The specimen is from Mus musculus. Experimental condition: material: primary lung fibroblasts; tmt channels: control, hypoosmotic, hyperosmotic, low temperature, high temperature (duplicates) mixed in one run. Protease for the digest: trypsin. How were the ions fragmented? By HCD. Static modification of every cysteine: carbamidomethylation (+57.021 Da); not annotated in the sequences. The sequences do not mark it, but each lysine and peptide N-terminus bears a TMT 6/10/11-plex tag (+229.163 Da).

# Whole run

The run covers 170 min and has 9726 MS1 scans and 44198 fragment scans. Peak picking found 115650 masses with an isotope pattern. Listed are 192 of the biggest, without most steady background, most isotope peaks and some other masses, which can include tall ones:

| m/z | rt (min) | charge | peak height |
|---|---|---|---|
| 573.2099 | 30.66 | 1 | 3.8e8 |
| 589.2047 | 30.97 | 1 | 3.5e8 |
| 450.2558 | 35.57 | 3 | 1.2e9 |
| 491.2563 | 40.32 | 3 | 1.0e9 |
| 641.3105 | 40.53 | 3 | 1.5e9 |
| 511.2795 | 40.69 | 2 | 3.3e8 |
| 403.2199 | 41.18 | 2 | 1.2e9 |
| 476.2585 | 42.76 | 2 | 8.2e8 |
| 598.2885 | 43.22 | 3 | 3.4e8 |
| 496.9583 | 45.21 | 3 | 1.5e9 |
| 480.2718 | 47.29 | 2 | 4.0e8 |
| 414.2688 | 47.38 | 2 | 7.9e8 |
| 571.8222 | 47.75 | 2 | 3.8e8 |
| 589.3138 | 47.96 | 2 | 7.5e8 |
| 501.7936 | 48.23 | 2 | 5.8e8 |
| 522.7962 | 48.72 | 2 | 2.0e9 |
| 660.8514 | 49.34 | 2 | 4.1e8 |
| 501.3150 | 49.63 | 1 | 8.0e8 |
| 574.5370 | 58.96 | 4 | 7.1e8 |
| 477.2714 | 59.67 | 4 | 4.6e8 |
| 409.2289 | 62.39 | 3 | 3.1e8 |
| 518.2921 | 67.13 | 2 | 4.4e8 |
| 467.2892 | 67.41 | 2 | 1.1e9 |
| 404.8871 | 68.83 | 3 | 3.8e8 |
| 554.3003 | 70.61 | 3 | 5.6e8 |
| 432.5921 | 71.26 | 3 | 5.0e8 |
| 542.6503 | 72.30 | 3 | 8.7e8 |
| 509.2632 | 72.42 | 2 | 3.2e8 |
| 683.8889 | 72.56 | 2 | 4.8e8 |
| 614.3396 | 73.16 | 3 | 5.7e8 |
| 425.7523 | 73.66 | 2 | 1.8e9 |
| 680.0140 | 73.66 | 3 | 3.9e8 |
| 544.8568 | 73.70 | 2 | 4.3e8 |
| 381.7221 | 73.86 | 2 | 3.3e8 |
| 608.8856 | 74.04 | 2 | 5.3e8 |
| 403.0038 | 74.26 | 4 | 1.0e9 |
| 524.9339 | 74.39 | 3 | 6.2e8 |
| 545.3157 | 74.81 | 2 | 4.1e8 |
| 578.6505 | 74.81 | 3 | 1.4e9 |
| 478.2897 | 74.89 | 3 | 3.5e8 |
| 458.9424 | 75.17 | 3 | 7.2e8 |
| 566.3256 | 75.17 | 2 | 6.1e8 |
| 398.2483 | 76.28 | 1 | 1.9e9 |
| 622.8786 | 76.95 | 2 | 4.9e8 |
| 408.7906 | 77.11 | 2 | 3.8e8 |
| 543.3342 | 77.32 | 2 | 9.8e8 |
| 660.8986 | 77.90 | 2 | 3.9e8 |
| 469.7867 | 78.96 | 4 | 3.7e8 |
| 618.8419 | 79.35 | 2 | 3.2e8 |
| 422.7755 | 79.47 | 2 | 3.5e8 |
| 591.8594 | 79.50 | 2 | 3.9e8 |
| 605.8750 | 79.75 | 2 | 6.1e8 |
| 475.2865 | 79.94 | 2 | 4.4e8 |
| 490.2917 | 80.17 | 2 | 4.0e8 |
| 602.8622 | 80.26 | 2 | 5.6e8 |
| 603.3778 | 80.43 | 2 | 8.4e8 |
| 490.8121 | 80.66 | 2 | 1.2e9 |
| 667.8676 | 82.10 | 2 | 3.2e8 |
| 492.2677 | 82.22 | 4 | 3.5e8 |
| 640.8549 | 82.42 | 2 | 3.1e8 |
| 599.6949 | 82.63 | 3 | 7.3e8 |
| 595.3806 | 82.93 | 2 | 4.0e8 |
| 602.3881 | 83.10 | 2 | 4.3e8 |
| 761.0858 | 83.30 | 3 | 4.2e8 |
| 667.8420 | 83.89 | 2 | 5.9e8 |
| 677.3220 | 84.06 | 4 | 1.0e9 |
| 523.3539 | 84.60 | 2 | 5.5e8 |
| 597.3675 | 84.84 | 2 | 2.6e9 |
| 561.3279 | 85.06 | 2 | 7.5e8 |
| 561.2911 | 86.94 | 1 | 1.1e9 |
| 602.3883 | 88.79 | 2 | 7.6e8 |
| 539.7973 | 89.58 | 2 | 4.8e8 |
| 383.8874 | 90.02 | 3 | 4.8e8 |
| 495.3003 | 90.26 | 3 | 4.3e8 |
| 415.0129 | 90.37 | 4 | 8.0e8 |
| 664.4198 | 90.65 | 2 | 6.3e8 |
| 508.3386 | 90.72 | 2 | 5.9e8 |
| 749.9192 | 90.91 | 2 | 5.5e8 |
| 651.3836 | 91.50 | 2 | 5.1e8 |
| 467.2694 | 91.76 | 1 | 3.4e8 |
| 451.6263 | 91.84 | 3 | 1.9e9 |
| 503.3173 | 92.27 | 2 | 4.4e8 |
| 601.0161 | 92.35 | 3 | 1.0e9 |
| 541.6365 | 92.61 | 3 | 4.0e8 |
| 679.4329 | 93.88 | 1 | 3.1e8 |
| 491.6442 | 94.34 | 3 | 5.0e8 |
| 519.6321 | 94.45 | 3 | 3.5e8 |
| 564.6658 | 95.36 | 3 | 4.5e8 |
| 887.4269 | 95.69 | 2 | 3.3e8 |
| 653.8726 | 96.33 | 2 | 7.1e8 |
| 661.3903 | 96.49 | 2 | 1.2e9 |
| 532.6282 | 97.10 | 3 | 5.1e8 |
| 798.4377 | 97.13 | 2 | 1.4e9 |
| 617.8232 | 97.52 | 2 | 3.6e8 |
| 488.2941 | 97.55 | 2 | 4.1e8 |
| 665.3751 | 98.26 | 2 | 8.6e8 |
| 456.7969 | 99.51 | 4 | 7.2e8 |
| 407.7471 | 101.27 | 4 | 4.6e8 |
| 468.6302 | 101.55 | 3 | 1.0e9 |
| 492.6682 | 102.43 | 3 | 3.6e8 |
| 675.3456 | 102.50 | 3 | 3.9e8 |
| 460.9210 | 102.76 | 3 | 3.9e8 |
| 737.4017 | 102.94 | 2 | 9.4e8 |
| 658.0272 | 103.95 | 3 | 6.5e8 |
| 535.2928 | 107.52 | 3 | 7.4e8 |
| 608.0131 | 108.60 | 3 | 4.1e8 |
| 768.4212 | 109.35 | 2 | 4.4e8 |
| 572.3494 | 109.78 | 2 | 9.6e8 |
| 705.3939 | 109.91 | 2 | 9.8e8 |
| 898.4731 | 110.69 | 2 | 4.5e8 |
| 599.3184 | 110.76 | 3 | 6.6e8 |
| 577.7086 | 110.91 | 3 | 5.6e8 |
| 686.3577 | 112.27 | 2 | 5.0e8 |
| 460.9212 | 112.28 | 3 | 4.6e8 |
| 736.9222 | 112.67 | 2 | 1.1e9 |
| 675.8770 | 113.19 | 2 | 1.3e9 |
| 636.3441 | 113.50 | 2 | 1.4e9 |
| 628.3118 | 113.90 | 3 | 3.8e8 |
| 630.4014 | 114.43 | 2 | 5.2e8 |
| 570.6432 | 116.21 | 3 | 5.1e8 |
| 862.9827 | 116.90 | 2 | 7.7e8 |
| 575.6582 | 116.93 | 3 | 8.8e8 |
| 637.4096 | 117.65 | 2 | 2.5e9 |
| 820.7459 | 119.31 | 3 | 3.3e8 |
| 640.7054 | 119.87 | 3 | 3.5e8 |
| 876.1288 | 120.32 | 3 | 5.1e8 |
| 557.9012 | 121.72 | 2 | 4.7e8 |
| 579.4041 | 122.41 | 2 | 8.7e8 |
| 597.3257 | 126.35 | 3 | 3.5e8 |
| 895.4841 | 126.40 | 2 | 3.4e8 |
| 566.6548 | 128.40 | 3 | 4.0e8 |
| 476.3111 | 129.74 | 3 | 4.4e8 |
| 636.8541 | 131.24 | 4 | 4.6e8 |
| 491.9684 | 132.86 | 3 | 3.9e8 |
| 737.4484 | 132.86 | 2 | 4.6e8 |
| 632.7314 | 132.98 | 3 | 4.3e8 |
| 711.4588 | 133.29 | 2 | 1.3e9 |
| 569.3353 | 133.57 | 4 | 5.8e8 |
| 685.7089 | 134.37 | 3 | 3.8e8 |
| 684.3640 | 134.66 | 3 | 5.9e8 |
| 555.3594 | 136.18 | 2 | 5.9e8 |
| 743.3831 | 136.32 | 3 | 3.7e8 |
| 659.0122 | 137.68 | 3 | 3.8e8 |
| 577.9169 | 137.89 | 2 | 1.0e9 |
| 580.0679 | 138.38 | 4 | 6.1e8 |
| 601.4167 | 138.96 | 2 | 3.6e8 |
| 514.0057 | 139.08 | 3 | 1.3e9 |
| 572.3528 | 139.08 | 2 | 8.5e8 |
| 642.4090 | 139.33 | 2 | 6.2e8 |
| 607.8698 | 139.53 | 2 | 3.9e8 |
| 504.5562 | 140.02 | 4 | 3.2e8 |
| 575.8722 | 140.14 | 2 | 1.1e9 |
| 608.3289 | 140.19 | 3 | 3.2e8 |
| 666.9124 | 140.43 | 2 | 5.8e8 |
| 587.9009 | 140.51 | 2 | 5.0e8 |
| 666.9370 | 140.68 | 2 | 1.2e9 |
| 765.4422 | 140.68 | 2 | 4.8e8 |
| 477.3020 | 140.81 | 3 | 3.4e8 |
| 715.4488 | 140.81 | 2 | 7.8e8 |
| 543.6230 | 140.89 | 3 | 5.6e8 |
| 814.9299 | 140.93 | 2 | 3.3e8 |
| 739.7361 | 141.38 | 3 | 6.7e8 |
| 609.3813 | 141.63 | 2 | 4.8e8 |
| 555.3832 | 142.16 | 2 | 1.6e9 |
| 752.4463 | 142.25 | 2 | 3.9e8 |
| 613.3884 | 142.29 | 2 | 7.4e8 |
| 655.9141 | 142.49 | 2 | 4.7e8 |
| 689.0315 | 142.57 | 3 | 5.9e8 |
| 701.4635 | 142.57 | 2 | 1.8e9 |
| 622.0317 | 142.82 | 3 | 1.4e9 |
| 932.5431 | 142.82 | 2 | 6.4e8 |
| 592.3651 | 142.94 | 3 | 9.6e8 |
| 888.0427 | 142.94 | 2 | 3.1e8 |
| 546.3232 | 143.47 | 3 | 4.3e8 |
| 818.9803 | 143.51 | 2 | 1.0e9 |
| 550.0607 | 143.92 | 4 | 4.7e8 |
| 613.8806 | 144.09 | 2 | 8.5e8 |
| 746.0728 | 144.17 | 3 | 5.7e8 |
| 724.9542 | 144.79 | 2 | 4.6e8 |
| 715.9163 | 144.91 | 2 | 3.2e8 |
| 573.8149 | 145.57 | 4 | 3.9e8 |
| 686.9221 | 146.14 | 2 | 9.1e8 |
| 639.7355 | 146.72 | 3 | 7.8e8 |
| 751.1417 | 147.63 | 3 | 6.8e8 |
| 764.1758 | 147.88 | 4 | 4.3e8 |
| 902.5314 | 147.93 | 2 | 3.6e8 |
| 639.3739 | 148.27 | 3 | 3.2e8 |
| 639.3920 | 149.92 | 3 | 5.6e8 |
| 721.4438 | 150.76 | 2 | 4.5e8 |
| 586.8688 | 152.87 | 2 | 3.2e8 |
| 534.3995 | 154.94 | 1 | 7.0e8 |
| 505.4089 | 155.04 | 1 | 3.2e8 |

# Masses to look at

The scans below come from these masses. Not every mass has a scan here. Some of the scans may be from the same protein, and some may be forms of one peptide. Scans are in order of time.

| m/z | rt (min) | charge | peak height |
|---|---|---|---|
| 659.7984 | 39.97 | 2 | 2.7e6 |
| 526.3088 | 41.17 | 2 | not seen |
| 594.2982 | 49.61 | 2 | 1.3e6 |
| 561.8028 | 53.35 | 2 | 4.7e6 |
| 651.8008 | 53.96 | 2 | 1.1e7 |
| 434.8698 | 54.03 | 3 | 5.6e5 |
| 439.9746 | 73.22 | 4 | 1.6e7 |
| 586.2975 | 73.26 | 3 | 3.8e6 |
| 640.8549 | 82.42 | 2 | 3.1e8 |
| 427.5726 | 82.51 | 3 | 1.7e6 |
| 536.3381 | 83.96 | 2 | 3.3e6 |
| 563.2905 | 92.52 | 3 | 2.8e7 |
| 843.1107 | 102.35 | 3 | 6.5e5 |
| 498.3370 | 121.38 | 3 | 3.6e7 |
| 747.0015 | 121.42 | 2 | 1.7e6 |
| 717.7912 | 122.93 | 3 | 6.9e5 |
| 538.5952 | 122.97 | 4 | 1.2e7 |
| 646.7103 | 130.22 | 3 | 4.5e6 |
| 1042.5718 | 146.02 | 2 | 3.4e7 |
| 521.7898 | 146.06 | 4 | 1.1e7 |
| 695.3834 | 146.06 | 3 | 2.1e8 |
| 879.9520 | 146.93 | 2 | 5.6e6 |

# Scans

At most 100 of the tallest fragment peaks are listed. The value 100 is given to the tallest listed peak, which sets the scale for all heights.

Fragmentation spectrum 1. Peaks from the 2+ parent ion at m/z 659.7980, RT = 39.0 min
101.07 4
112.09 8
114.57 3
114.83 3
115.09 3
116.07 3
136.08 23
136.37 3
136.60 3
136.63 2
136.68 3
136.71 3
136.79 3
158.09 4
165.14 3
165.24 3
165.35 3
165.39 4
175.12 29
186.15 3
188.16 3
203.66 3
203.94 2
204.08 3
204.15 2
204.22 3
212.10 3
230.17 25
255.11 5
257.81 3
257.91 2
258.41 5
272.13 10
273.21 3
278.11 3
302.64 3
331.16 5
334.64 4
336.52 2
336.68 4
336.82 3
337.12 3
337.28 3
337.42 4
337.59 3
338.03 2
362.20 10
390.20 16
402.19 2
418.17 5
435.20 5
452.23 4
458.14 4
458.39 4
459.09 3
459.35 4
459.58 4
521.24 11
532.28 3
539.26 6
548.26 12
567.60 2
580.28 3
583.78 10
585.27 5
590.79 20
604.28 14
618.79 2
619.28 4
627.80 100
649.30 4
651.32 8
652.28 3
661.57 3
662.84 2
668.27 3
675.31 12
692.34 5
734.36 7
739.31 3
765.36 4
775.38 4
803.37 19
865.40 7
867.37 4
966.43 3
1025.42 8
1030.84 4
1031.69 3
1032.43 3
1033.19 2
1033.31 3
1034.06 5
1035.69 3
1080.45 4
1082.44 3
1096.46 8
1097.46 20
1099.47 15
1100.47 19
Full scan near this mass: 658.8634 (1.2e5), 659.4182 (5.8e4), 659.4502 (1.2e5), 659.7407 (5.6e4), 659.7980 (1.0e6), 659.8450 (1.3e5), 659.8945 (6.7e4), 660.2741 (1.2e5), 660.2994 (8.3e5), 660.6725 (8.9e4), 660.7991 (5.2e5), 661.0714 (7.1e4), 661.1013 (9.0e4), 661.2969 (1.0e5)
First choice: CMM(ox)AQYNR, 0.98
From: Stress-induced-phosphoprotein 1 (Stip1, Q60864)
Assignments:
* 101.07 = imm Q
* 112.09 = imm R-17
* 136.08 = imm Y
* 158.09 = y1-17
* 175.12 = y1
* 230.17 = tag ion
* 272.13 = y2-17
* 362.20 = a1
* 390.20 = b1
* 435.20 = y3-17
* 452.23 = y3
* 521.24 = b2
* 580.28 = y4
* 604.28 = b3-64
* 627.80 = precursor-64^2+
* 651.32 = y5
* 668.27 = b3
* 675.31 = b4-64
* 734.36 = y6-64
* 739.31 = b4
* 803.37 = b5-64
* 865.40 = y7-64
* 867.37 = b5
* 966.43 = b6-64

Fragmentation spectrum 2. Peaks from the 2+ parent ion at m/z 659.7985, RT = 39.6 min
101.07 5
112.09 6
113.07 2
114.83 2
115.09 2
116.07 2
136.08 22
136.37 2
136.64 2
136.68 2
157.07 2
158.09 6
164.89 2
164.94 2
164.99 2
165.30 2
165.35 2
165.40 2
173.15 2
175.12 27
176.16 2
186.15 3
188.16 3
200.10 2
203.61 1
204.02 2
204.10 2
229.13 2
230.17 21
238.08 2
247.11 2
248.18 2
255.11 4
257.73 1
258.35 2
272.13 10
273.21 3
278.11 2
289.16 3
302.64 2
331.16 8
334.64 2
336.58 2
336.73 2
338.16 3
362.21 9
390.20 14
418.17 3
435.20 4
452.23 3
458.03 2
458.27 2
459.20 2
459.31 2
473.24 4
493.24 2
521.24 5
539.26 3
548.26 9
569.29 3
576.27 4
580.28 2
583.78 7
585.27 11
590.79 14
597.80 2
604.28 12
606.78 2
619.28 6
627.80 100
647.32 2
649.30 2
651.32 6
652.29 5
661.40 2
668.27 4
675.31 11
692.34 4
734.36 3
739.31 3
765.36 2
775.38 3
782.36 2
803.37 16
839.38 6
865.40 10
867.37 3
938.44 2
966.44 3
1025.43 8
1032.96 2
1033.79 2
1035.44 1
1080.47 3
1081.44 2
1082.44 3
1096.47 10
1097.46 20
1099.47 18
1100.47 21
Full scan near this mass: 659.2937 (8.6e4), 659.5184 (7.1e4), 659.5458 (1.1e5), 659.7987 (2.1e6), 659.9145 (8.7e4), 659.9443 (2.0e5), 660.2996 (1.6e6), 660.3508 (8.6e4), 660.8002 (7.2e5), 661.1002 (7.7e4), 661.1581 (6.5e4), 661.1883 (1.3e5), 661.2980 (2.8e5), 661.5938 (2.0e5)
The same precursor as scan 1. Recurring here: scan 1's b2, b3, b4, b5, y1, y3, y4 and y5.
First choice: CMM(ox)AQYNR, 0.90; CM(ox)MAQYNR, 0.10
From: Stress-induced-phosphoprotein 1 (Stip1, Q60864)
Assignments, taking the likeliest candidate:
* 101.07 = imm Q
* 112.09 = imm R-17
* 136.08 = imm Y
* 158.09 = y1-17
* 175.12 = y1
* 230.17 = tag ion
* 272.13 = y2-17
* 289.16 = y2
* 362.21 = a1
* 390.20 = b1
* 435.20 = y3-17
* 452.23 = y3
* 493.24 = a2
* 521.24 = b2
* 580.28 = y4
* 604.28 = b3-64
* 627.80 = precursor-64^2+
* 651.32 = y5
* 668.27 = b3
* 675.31 = b4-64
* 734.36 = y6-64
* 739.31 = b4
* 803.37 = b5-64
* 839.38 = a5
* 865.40 = y7-64
* 867.37 = b5
* 966.44 = b6-64
* 1080.47 = b7-64

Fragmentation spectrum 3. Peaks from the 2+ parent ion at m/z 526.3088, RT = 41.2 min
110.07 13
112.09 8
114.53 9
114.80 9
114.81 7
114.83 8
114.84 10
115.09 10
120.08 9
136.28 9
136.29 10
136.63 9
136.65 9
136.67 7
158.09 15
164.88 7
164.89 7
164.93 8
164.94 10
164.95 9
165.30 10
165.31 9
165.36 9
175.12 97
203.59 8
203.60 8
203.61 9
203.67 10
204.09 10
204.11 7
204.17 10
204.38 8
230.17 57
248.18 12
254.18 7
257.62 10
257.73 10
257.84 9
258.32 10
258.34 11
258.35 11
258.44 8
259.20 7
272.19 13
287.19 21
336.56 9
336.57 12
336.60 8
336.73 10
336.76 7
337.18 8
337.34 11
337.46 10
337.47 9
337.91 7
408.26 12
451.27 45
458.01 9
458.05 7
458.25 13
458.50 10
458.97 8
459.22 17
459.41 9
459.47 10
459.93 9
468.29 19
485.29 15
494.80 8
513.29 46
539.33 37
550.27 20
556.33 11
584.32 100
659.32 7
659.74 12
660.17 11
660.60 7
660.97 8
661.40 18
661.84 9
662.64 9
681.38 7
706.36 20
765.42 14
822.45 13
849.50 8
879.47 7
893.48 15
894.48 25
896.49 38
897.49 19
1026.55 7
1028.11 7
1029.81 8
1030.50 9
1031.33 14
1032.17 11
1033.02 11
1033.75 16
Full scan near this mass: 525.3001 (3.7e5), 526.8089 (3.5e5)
First choice: GPEAPPVR, 0.95
From: DEAH (Asp-Glu-Ala-His) box polypeptide 37 (Dhx37, Q6NZL1)
Assignments:
* 112.09 = imm R-17
* 158.09 = y1-17
* 175.12 = y1
* 230.17 = tag ion
* 259.20 = a1
* 287.19 = b1
* 451.27 = y4-17
* 468.29 = y4
* 485.29 = a3
* 513.29 = b3
* 539.33 = y5
* 556.33 = a4
* 584.32 = b4
* 681.38 = b5
* 765.42 = y7

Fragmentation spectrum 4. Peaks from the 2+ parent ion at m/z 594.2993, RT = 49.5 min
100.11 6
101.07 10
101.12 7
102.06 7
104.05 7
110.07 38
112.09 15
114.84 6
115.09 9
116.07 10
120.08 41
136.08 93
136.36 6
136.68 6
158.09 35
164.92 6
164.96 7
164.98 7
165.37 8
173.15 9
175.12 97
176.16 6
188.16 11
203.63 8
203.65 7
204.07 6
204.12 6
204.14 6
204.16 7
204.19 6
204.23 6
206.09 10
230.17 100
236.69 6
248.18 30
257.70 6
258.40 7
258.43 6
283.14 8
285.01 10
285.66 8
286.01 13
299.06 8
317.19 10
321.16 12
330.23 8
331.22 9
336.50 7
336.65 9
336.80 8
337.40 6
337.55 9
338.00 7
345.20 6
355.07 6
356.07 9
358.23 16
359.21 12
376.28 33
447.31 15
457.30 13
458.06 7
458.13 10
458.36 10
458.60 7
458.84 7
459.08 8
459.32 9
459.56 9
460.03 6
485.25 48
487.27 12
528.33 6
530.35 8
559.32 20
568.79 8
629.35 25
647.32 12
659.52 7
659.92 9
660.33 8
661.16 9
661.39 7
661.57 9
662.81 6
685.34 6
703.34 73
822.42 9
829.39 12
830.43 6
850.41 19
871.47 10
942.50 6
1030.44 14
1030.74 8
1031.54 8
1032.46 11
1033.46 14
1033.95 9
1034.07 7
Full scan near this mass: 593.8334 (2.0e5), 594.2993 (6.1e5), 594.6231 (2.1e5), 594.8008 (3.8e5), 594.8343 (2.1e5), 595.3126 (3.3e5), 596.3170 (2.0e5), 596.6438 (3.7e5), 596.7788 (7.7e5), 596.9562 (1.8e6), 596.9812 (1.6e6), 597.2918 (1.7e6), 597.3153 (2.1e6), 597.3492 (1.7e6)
First choice: EQTDFYR, 0.90
From: Chromodomain-helicase-DNA-binding protein 8 (Chd8, Q09XV5)
Assignments:
* 101.07 = imm Q
* 102.06 = imm E
* 112.09 = imm R-17
* 120.08 = imm F
* 136.08 = imm Y
* 158.09 = y1-17
* 175.12 = y1
* 230.17 = tag ion
* 321.16 = y2-17
* 331.22 = a1
* 359.21 = b1
* 485.25 = y3
* 487.27 = b2
* 685.34 = b4-18
* 703.34 = b4
* 822.42 = a5
* 829.39 = y6
* 850.41 = b5

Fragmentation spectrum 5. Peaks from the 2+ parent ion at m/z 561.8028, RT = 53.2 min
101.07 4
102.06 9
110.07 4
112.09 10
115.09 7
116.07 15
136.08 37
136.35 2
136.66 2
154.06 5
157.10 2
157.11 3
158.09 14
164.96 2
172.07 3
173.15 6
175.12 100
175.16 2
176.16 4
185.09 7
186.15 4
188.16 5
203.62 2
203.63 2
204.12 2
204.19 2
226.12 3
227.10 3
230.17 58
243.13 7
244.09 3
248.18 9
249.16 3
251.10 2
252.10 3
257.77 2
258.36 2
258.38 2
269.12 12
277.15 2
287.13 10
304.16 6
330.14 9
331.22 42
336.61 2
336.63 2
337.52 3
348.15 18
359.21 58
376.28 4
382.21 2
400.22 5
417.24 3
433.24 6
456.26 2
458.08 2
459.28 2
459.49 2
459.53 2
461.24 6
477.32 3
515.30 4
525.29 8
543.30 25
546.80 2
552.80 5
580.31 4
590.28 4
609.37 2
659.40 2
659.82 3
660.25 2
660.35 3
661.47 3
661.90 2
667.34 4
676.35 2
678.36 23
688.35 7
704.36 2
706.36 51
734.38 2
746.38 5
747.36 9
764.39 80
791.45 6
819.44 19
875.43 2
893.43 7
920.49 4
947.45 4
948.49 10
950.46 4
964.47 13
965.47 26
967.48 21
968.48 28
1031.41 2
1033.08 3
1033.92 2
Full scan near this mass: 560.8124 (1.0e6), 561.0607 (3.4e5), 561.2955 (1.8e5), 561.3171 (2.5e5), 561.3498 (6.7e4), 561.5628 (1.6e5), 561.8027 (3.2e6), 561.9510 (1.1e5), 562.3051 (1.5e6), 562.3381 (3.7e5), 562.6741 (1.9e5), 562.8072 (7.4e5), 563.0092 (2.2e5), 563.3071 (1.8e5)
First choice: EPSYLER, 0.99
From: WD repeat-containing protein 18 (Wdr18, Q4VBE8)
Assignments:
* 102.06 = imm E
* 112.09 = imm R-17
* 136.08 = imm Y
* 157.10 = internal PS-28
* 157.11 = y1-18
* 158.09 = y1-17
* 175.12 = y1
* 185.09 = internal PS
* 230.17 = tag ion
* 243.13 = internal LE
* 249.16 = internal YL-28
* 251.10 = internal SY
* 277.15 = internal YL
* 287.13 = y2-17
* 304.16 = y2
* 330.14 = internal PSY-18
* 331.22 = a1
* 348.15 = internal PSY
* 359.21 = b1
* 400.22 = y3-17
* 417.24 = y3
* 456.26 = b2
* 461.24 = internal PSYL
* 515.30 = a3
* 525.29 = b3-18
* 543.30 = b3
* 552.80 = precursor-18^2+
* 580.31 = y4
* 590.28 = internal PSYLE
* 667.34 = y5
* 678.36 = a4
* 688.35 = b4-18
* 706.36 = b4
* 746.38 = y6-18
* 747.36 = y6-17
* 764.39 = y6
* 791.45 = a5
* 819.44 = b5
* 920.49 = a6
* 948.49 = b6

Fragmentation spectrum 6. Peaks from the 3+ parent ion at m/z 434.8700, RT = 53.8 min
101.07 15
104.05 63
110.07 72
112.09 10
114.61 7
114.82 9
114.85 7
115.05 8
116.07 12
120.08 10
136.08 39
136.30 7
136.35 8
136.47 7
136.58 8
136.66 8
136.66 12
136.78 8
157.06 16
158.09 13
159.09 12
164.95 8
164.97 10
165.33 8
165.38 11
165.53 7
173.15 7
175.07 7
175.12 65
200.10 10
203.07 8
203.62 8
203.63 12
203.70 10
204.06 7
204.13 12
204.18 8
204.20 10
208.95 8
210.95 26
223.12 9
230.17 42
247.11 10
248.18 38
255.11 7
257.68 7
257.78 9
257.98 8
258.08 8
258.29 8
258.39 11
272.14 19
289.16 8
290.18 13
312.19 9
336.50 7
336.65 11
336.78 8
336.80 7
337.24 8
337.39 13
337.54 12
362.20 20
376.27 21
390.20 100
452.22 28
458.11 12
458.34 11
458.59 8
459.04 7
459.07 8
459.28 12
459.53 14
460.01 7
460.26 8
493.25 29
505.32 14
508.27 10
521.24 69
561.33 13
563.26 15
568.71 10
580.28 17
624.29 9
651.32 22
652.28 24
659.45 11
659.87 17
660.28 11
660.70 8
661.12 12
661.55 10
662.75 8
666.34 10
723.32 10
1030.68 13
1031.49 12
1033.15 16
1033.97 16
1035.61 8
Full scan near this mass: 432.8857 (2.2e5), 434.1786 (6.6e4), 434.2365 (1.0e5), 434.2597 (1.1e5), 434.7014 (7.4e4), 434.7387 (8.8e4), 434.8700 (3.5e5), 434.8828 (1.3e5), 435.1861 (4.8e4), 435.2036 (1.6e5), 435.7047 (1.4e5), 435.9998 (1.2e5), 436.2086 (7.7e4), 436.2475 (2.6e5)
Compared with scan 1, the neutral mass is about 15.99 Da lighter. Recurring here: scan 1's b1, b2, y1, y3, y4 and y5. Moved by the same mass: scan 1's b3 to 652.28, b4 to 723.32.
First choice: CMMAQYNR, 0.99
From: Stress-induced-phosphoprotein 1 (Stip1, Q60864)
Assignments:
* 101.07 = imm Q
* 104.05 = imm M
* 112.09 = imm R-17
* 136.08 = imm Y
* 158.09 = y1-17
* 175.12 = y1
* 230.17 = tag ion
* 272.14 = y2-17
* 289.16 = y2
* 362.20 = a1
* 390.20 = b1
* 452.22 = y3
* 493.25 = a2
* 521.24 = b2
* 563.26 = y4-17
* 580.28 = y4
* 624.29 = a3
* 651.32 = y5
* 652.28 = b3
* 723.32 = b4

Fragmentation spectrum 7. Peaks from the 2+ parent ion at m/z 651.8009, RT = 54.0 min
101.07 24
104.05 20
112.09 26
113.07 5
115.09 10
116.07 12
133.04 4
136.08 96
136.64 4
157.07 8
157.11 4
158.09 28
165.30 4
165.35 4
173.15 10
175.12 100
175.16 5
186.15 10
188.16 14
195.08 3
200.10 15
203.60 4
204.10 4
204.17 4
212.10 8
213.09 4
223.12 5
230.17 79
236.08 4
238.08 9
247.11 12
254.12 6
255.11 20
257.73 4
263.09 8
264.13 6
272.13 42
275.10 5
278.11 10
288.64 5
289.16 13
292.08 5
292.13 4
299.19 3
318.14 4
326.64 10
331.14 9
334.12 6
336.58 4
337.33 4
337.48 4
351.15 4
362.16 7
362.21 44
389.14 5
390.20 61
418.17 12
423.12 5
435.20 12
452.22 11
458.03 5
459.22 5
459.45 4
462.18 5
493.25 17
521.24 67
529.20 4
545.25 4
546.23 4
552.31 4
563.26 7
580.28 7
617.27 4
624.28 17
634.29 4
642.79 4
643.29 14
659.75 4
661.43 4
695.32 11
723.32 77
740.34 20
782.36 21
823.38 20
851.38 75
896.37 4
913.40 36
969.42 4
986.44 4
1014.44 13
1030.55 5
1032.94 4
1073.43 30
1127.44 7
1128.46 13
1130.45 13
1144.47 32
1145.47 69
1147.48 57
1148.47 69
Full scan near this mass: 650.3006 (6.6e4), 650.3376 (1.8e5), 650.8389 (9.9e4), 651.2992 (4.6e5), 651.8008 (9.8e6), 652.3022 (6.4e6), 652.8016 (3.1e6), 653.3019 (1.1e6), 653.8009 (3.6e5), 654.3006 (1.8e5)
The same neutral mass as scan 6, in a different charge state and at about the same time. Shared peaks include that scan's b1, b2, b4, y1, y2, y3 and y4.
First choice: CMMAQYNR, 0.99
From: Stress-induced-phosphoprotein 1 (Stip1, Q60864)
Assignments:
* 101.07 = imm Q
* 104.05 = imm M
* 112.09 = imm R-17
* 133.04 = imm C(cam)
* 136.08 = imm Y
* 157.11 = y1-18
* 158.09 = y1-17
* 175.12 = y1
* 200.10 = internal AQ
* 230.17 = tag ion
* 263.09 = internal MM
* 264.13 = internal QY-28
* 272.13 = y2-17
* 278.11 = internal YN
* 289.16 = y2
* 292.13 = internal QY
* 331.14 = internal MAQ
* 334.12 = internal MMA
* 362.21 = a1
* 390.20 = b1
* 435.20 = y3-17
* 452.22 = y3
* 462.18 = internal MMAQ
* 493.25 = a2
* 521.24 = b2
* 563.26 = y4-17
* 580.28 = y4
* 624.28 = a3
* 634.29 = y5-17
* 642.79 = precursor-18^2+
* 643.29 = precursor-17^2+
* 695.32 = a4
* 723.32 = b4
* 782.36 = y6
* 823.38 = a5
* 851.38 = b5
* 896.37 = y7-17
* 913.40 = y7
* 986.44 = a6
* 1014.44 = b6

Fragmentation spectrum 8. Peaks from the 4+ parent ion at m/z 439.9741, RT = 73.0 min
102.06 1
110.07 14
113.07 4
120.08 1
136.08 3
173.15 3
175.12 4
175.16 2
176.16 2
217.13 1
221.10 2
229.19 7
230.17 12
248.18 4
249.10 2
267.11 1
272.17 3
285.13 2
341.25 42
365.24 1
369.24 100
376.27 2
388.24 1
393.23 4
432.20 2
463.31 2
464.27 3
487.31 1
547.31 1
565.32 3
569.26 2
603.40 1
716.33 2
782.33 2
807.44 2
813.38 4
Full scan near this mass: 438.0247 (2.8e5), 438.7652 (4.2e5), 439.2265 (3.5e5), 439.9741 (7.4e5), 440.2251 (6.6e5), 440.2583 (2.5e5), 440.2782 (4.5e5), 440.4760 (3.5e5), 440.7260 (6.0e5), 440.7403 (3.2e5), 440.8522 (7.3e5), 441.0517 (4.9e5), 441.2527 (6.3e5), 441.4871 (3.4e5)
First choice: YATLEHPFHCPR, 0.99
From: Frizzled-2 (Fzd2, Q9JIP6)
Assignments:
* 102.06 = imm E
* 110.07 = imm H
* 120.08 = imm F
* 136.08 = imm Y
* 175.12 = y1
* 230.17 = tag ion
* 272.17 = y2
* 285.13 = y4^2+
* 365.24 = a1
* 393.23 = b1
* 432.20 = y3
* 464.27 = b2
* 547.31 = b3-18
* 565.32 = b3
* 569.26 = y4
* 716.33 = y5
* 807.44 = b5
* 813.38 = y6

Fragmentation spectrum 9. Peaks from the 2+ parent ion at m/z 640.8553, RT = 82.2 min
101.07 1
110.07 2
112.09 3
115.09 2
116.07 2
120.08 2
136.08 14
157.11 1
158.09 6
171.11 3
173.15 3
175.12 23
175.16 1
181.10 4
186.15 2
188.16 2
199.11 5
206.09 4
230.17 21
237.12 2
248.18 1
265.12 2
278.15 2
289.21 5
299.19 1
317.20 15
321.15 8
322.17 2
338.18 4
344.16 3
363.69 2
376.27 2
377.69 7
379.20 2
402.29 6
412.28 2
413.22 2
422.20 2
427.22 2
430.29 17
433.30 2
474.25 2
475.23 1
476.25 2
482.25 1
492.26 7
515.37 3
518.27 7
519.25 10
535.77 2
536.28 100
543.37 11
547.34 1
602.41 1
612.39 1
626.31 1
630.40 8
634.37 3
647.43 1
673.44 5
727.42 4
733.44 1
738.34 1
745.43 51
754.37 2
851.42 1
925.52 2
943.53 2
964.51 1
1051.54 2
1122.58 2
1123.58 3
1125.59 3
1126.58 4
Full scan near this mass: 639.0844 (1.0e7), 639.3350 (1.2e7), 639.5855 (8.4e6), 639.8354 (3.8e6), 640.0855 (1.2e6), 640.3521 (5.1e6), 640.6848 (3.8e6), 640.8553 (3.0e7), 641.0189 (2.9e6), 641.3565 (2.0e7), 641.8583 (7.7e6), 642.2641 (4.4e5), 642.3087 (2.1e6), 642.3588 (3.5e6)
First choice: SLLSDPTYR, 0.99
From: Stress-induced-phosphoprotein 1 (Stip1, Q60864)
Assignments:
* 112.09 = imm R-17
* 136.08 = imm Y
* 157.11 = y1-18
* 158.09 = y1-17
* 171.11 = internal PT-28
* 175.12 = y1
* 181.10 = internal PT-18
* 199.11 = internal PT
* 230.17 = tag ion
* 237.12 = internal TY-28
* 265.12 = internal TY
* 289.21 = a1
* 317.20 = b1
* 321.15 = y2-17
* 338.18 = y2
* 402.29 = a2
* 412.28 = b2-18
* 422.20 = y3-17
* 430.29 = b2
* 474.25 = y8-17^2+
* 515.37 = a3
* 518.27 = y4-18
* 519.25 = y4-17
* 536.28 = y4
* 543.37 = b3
* 602.41 = a4
* 612.39 = b4-18
* 630.40 = b4
* 727.42 = b5-18
* 738.34 = y6
* 745.43 = b5
* 851.42 = y7
* 925.52 = b7-18
* 943.53 = b7
* 964.51 = y8

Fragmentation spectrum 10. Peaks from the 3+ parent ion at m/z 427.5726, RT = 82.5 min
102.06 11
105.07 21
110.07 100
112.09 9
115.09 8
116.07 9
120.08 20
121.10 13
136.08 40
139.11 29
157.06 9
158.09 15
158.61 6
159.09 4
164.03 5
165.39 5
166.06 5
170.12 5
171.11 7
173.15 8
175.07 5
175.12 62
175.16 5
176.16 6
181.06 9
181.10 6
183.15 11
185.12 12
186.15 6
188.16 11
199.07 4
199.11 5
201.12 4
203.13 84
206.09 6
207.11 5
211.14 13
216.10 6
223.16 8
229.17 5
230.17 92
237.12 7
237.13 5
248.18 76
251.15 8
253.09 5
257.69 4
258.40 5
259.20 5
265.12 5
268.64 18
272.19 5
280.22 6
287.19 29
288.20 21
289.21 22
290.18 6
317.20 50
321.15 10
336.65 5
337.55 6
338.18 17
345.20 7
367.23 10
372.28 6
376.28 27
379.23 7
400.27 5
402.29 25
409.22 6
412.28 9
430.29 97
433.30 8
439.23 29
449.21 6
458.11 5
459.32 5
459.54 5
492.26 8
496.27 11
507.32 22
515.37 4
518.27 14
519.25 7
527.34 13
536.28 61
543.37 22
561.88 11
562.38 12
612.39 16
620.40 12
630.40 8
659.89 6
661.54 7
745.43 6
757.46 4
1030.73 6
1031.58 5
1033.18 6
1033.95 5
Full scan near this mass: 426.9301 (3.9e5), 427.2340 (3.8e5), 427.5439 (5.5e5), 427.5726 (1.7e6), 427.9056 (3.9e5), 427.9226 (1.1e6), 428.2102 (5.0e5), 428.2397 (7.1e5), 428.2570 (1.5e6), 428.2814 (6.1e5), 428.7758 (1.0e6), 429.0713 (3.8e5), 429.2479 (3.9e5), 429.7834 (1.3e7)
The same neutral mass as scan 9, at another charge and at about the same time. The peaks in common include scan 9's b1, b2, b3, b4, b5, y1, y2 and y4.
First choice: SLLSDPTYR, 0.99
From: Stress-induced-phosphoprotein 1 (Stip1, Q60864)
Assignments:
* 112.09 = imm R-17
* 136.08 = imm Y
* 158.09 = y1-17
* 175.12 = y1
* 230.17 = tag ion
* 268.64 = y4^2+
* 289.21 = a1
* 317.20 = b1
* 321.15 = y2-17
* 338.18 = y2
* 402.29 = a2
* 412.28 = b2-18
* 430.29 = b2
* 439.23 = y3
* 515.37 = a3
* 518.27 = y4-18
* 519.25 = y4-17
* 536.28 = y4
* 543.37 = b3
* 612.39 = b4-18
* 630.40 = b4
* 745.43 = b5

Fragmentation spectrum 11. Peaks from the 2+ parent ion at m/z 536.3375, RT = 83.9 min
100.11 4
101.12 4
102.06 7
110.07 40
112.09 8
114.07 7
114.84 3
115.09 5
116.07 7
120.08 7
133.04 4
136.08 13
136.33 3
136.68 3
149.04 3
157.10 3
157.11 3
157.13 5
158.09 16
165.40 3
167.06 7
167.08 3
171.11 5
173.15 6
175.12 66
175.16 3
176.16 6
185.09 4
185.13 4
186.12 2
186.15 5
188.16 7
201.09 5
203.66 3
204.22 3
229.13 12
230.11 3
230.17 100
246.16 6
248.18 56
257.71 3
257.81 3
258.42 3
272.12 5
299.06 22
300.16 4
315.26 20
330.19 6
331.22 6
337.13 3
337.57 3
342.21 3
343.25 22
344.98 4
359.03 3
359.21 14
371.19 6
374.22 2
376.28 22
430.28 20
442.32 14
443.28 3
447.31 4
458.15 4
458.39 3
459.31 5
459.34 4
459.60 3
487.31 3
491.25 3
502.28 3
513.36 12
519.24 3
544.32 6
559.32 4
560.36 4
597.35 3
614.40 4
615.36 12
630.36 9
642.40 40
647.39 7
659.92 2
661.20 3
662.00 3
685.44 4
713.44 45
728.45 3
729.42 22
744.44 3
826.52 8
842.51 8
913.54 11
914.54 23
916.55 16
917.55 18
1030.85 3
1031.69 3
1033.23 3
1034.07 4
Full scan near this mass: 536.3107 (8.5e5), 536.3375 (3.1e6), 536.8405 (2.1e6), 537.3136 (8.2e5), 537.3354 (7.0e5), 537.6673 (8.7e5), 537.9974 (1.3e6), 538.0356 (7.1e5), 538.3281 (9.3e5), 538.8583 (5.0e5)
First choice: IVAEAIAR, 0.99
From: Chromodomain-helicase-DNA-binding protein 8 (Chd8, Q09XV5)
Assignments:
* 102.06 = imm E
* 112.09 = imm R-17
* 157.11 = y1-18
* 158.09 = y1-17
* 175.12 = y1
* 229.13 = y2-17
* 230.17 = tag ion
* 246.16 = y2
* 272.12 = internal AEA
* 300.16 = internal VAE
* 315.26 = a1
* 342.21 = y3-17
* 343.25 = b1
* 371.19 = internal VAEA
* 430.28 = y4
* 442.32 = b2
* 513.36 = b3
* 559.32 = y5
* 614.40 = a4
* 630.36 = y6
* 642.40 = b4
* 685.44 = a5
* 713.44 = b5
* 729.42 = y7
* 826.52 = b6

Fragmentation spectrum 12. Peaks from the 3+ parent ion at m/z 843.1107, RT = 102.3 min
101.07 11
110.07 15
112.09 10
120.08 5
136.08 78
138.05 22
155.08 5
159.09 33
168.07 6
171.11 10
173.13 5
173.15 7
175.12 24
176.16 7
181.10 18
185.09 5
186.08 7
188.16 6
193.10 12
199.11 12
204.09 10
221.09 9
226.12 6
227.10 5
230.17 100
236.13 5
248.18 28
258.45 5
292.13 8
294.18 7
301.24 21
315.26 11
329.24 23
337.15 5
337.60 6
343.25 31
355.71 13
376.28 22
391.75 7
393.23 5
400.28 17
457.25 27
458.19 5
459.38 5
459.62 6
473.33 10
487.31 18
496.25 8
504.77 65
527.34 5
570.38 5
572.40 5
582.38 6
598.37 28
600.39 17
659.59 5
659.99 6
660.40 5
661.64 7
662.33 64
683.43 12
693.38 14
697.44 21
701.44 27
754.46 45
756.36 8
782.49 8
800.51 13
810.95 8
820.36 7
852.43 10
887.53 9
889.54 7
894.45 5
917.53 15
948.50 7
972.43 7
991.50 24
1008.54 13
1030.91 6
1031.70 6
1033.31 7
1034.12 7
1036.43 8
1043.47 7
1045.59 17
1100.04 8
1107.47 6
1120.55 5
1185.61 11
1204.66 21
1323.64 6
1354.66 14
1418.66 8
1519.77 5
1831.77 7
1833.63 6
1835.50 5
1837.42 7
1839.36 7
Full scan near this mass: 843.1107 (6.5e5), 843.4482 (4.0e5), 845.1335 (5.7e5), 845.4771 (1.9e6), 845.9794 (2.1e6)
First choice: VASITVSTTDWEPSNPRPQGR, 0.99
From: Zinc finger protein 280B (Zfp280b, Q505F4)
Assignments:
* 101.07 = imm Q
* 112.09 = imm R-17
* 159.09 = imm W
* 175.12 = y1
* 230.17 = tag ion
* 301.24 = a1
* 329.24 = b1
* 355.71 = y6^2+
* 400.28 = b2
* 457.25 = y4
* 487.31 = b3
* 496.25 = y9-17^2+
* 504.77 = y9^2+
* 572.40 = a4
* 582.38 = b4-18
* 600.39 = b4
* 662.33 = y11^2+
* 683.43 = b5-18
* 693.38 = y6-17
* 701.44 = b5
* 782.49 = b6-18
* 800.51 = b6
* 887.53 = b7
* 894.45 = y8-17
* 991.50 = y9-17
* 1008.54 = y9
* 1100.04 = y20^2+
* 1120.55 = y10-17
* 1204.66 = b10
* 1323.64 = y11
* 1519.77 = b12

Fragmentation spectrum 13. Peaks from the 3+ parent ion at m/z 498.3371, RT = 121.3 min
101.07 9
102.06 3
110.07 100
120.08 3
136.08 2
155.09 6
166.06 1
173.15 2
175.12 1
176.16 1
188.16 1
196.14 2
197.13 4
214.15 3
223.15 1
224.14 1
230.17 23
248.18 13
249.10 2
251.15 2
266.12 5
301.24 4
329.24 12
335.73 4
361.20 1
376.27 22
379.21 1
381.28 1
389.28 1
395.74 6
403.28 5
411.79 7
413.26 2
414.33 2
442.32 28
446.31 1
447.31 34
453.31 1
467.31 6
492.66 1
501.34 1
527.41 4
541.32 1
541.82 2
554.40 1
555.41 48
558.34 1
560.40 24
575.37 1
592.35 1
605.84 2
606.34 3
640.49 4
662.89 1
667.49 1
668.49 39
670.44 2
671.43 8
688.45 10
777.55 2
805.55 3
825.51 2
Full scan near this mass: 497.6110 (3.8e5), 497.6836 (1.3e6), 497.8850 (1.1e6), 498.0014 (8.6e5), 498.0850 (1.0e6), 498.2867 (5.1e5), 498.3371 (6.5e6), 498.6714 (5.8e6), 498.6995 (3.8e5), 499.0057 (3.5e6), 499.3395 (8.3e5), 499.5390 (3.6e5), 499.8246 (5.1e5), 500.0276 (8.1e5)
First choice: VLLLHQLAK, 0.99
From: Beta-1,3-glucosyltransferase (B3glct, Q8BHT6)
Assignments:
* 101.07 = imm Q
* 110.07 = imm H
* 223.15 = internal LH-28
* 230.17 = tag ion
* 251.15 = internal LH
* 266.12 = internal HQ
* 301.24 = a1
* 329.24 = b1
* 376.27 = y1
* 379.21 = internal LHQ
* 403.28 = b5^2+
* 413.26 = y5^2+
* 414.33 = a2
* 442.32 = b2
* 447.31 = y2
* 467.31 = b6^2+
* 492.66 = precursor-17^3+
* 527.41 = a3
* 555.41 = b3
* 560.40 = y3
* 640.49 = a4
* 668.49 = b4
* 670.44 = y4-18
* 671.43 = y4-17
* 688.45 = y4
* 777.55 = a5
* 805.55 = b5
* 825.51 = y5

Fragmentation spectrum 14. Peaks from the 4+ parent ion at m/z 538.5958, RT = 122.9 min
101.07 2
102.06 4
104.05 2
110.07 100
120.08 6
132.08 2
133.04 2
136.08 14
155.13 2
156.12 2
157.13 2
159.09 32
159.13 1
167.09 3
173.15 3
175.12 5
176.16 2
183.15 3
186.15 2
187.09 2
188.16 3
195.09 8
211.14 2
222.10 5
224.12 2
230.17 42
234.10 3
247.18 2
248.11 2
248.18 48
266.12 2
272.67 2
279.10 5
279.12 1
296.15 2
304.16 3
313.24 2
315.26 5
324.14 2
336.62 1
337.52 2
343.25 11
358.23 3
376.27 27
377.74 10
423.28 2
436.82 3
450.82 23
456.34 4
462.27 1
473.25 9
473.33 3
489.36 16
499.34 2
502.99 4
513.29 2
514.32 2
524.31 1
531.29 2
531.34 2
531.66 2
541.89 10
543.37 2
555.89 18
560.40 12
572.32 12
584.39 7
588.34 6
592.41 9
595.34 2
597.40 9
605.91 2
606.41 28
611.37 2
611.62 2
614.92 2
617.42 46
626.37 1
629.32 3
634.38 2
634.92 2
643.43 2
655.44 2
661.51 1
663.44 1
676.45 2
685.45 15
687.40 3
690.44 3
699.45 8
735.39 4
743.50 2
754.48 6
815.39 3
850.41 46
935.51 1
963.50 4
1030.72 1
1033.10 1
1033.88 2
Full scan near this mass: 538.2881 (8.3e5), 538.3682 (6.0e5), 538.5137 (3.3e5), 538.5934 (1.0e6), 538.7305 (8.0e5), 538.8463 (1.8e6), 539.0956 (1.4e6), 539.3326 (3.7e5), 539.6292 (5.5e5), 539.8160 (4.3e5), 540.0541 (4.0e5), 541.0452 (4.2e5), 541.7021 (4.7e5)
First choice: IISKPLTWHGALK, 0.99
From: Lymphocyte antigen 75 (Ly75, Q60767)
Assignments:
* 110.07 = imm H
* 159.09 = imm W
* 167.09 = internal HG-28
* 183.15 = internal PL-28
* 195.09 = internal HG
* 211.14 = internal PL
* 230.17 = tag ion
* 266.12 = internal HGA
* 296.15 = internal WH-28
* 315.26 = a1
* 324.14 = internal WH
* 343.25 = b1
* 376.27 = y1
* 377.74 = y5^2+
* 450.82 = b4^2+
* 456.34 = b2
* 462.27 = y6-17^2+
* 489.36 = y2
* 499.34 = b5^2+
* 543.37 = b3
* 555.89 = b6^2+
* 560.40 = y3
* 597.40 = b7-18^2+
* 606.41 = b7^2+
* 617.42 = y4
* 626.37 = y9^2+
* 690.44 = b8-18^2+
* 699.45 = b8^2+
* 754.48 = y5
Probably co-isolated: IMNVIGEPIDER (3+, m/z 538.96): y1 175.12, y2 304.16, b3 588.34, y5 629.32, b4 687.40, y7 815.39

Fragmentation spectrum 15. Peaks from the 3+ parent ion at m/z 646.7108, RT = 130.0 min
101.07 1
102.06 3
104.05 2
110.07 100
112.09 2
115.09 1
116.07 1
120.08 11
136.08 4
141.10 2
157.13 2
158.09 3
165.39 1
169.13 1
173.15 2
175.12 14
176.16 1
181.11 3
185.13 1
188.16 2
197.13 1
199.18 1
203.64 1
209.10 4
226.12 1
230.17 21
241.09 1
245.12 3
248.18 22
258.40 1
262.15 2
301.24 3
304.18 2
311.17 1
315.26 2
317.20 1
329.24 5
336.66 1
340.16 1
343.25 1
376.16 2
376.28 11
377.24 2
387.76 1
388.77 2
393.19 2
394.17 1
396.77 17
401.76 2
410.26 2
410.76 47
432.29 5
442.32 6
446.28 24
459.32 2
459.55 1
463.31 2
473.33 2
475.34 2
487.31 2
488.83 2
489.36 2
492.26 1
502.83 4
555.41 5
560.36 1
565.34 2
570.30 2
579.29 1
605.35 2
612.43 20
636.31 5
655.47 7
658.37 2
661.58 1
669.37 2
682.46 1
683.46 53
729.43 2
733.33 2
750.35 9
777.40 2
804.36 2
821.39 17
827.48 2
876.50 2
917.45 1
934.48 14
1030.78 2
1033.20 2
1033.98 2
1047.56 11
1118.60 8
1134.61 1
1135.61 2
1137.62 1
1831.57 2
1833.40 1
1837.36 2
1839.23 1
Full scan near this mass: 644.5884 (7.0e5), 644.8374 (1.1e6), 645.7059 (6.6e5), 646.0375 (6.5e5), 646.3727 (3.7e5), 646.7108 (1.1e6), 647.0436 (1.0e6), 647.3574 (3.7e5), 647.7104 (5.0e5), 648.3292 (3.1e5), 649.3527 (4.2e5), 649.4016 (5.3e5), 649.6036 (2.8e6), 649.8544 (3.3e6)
First choice: VLLGAHALLANGSVMSR, 0.99
From: Translation initiation factor eIF2B subunit delta (Eif2b4, Q61749)
Assignments:
* 104.05 = imm M
* 110.07 = imm H
* 112.09 = imm R-17
* 157.13 = internal AL-28
* 158.09 = y1-17
* 175.12 = y1
* 181.11 = internal AH-28
* 185.13 = internal AL
* 209.10 = internal AH
* 230.17 = tag ion
* 245.12 = y2-17
* 262.15 = y2
* 301.24 = a1
* 329.24 = b1
* 376.16 = y3-17
* 393.19 = y3
* 401.76 = b6-18^2+
* 410.76 = b6^2+
* 442.32 = b2
* 446.28 = b7^2+
* 492.26 = y4
* 502.83 = b8^2+
* 555.41 = b3
* 579.29 = y5
* 612.43 = b4
* 636.31 = y6
* 655.47 = a5
* 683.46 = b5
* 733.33 = y7-17
* 750.35 = y7
* 804.36 = y8-17
* 821.39 = y8
* 917.45 = y9-17
* 934.48 = y9
* 1047.56 = y10
* 1118.60 = y11

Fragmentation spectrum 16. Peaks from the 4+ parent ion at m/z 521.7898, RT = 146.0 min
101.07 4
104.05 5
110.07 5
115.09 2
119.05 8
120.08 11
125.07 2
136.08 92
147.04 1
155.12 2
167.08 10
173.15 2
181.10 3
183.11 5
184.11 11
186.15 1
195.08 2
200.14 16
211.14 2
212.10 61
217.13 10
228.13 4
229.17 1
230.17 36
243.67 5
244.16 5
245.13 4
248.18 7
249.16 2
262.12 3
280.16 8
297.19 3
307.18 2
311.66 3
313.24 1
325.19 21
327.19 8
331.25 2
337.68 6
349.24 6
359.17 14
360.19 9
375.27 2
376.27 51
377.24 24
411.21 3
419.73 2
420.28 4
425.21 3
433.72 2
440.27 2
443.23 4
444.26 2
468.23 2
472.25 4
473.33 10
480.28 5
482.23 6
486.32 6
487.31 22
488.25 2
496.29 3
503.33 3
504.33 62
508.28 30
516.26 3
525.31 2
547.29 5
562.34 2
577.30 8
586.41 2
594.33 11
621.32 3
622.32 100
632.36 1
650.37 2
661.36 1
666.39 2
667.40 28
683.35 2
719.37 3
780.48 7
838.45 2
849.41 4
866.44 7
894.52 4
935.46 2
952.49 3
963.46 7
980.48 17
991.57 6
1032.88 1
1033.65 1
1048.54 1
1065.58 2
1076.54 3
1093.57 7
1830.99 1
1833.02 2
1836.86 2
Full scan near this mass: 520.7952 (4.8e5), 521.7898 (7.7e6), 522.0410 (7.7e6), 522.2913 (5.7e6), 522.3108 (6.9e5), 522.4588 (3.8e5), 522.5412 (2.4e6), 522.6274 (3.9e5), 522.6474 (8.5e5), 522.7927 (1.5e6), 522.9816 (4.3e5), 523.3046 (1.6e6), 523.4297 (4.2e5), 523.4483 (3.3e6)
First choice: FMNPFNLPNLYQK, 0.99
From: Stress-induced-phosphoprotein 1 (Stip1, Q60864)
Assignments:
* 101.07 = imm Q
* 104.05 = imm M
* 120.08 = imm F
* 136.08 = imm Y
* 184.11 = internal NP-28
* 200.14 = internal NL-28
* 211.14 = internal LP
* 212.10 = internal NP
* 217.13 = internal PF-28
* 228.13 = internal NL
* 230.17 = tag ion
* 244.16 = y2-17^2+
* 245.13 = internal PF
* 262.12 = internal FN
* 325.19 = internal NLP
* 349.24 = a1
* 359.17 = internal NPF
* 376.27 = y1
* 377.24 = b1
* 472.25 = internal PFNL
* 480.28 = a2
* 486.32 = y2-18
* 487.31 = y2-17
* 488.25 = internal PNLY
* 496.29 = y6^2+
* 504.33 = y2
* 508.28 = b2
* 594.33 = a3
* 622.32 = b3
* 650.37 = y3-17
* 667.40 = y3
* 683.35 = internal PFNLPN
* 719.37 = b4
* 780.48 = y4
* 838.45 = a5
* 849.41 = b5-17
* 866.44 = b5
* 894.52 = y5
* 952.49 = a6
* 963.46 = b6-17
* 980.48 = b6
* 991.57 = y6
* 1065.58 = a7
* 1076.54 = b7-17
* 1093.57 = b7

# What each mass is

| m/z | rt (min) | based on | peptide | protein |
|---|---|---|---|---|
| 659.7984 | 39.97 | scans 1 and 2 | CMM(ox)AQYNR | Stip1 |
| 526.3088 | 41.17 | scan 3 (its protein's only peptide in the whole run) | GPEAPPVR | Dhx37 (rests on one peptide) |
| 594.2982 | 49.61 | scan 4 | EQTDFYR | Chd8 |
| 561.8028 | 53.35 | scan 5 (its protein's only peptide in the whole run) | EPSYLER | Wdr18 (rests on one peptide) |
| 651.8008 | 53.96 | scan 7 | CMMAQYNR | Stip1 |
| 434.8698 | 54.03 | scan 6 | CMMAQYNR | Stip1 |
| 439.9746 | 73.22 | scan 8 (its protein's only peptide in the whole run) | YATLEHPFHCPR | Fzd2 (rests on one peptide) |
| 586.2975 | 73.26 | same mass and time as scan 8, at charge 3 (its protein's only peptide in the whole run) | YATLEHPFHCPR | Fzd2 (rests on one peptide) |
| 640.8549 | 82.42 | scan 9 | SLLSDPTYR | Stip1 |
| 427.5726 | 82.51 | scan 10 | SLLSDPTYR | Stip1 |
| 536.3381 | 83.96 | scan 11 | IVAEAIAR | Chd8 |
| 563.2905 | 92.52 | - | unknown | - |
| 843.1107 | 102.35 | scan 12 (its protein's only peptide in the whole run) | VASITVSTTDWEPSNPRPQGR | Zfp280b (rests on one peptide) |
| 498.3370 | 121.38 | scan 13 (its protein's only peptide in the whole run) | VLLLHQLAK | B3glct (rests on one peptide) |
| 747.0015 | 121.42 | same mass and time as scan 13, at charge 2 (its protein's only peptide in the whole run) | VLLLHQLAK | B3glct (rests on one peptide) |
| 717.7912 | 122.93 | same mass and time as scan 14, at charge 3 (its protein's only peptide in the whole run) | IISKPLTWHGALK | Ly75 (rests on one peptide) |
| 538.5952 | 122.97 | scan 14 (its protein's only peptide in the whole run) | IISKPLTWHGALK | Ly75 (rests on one peptide) |
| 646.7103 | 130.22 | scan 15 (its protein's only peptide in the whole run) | VLLGAHALLANGSVMSR | Eif2b4 (rests on one peptide) |
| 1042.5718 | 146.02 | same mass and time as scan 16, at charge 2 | FMNPFNLPNLYQK | Stip1 |
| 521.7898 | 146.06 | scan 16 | FMNPFNLPNLYQK | Stip1 |
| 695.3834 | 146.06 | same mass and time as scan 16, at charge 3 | FMNPFNLPNLYQK | Stip1 |
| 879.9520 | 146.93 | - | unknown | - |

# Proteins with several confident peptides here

- Scans 1, 2, 6, 7, 9, 10 and 16: 3 peptides of Stress-induced-phosphoprotein 1 (Stip1, Q60864). These scans cover residues 124-136, 145-153 and 471-478 of its 543 residues.
- Scans 4 and 11: 2 peptides of Chromodomain-helicase-DNA-binding protein 8 (Chd8, Q09XV5). These scans cover residues 466-473 and 1804-1810 of its 2582 residues.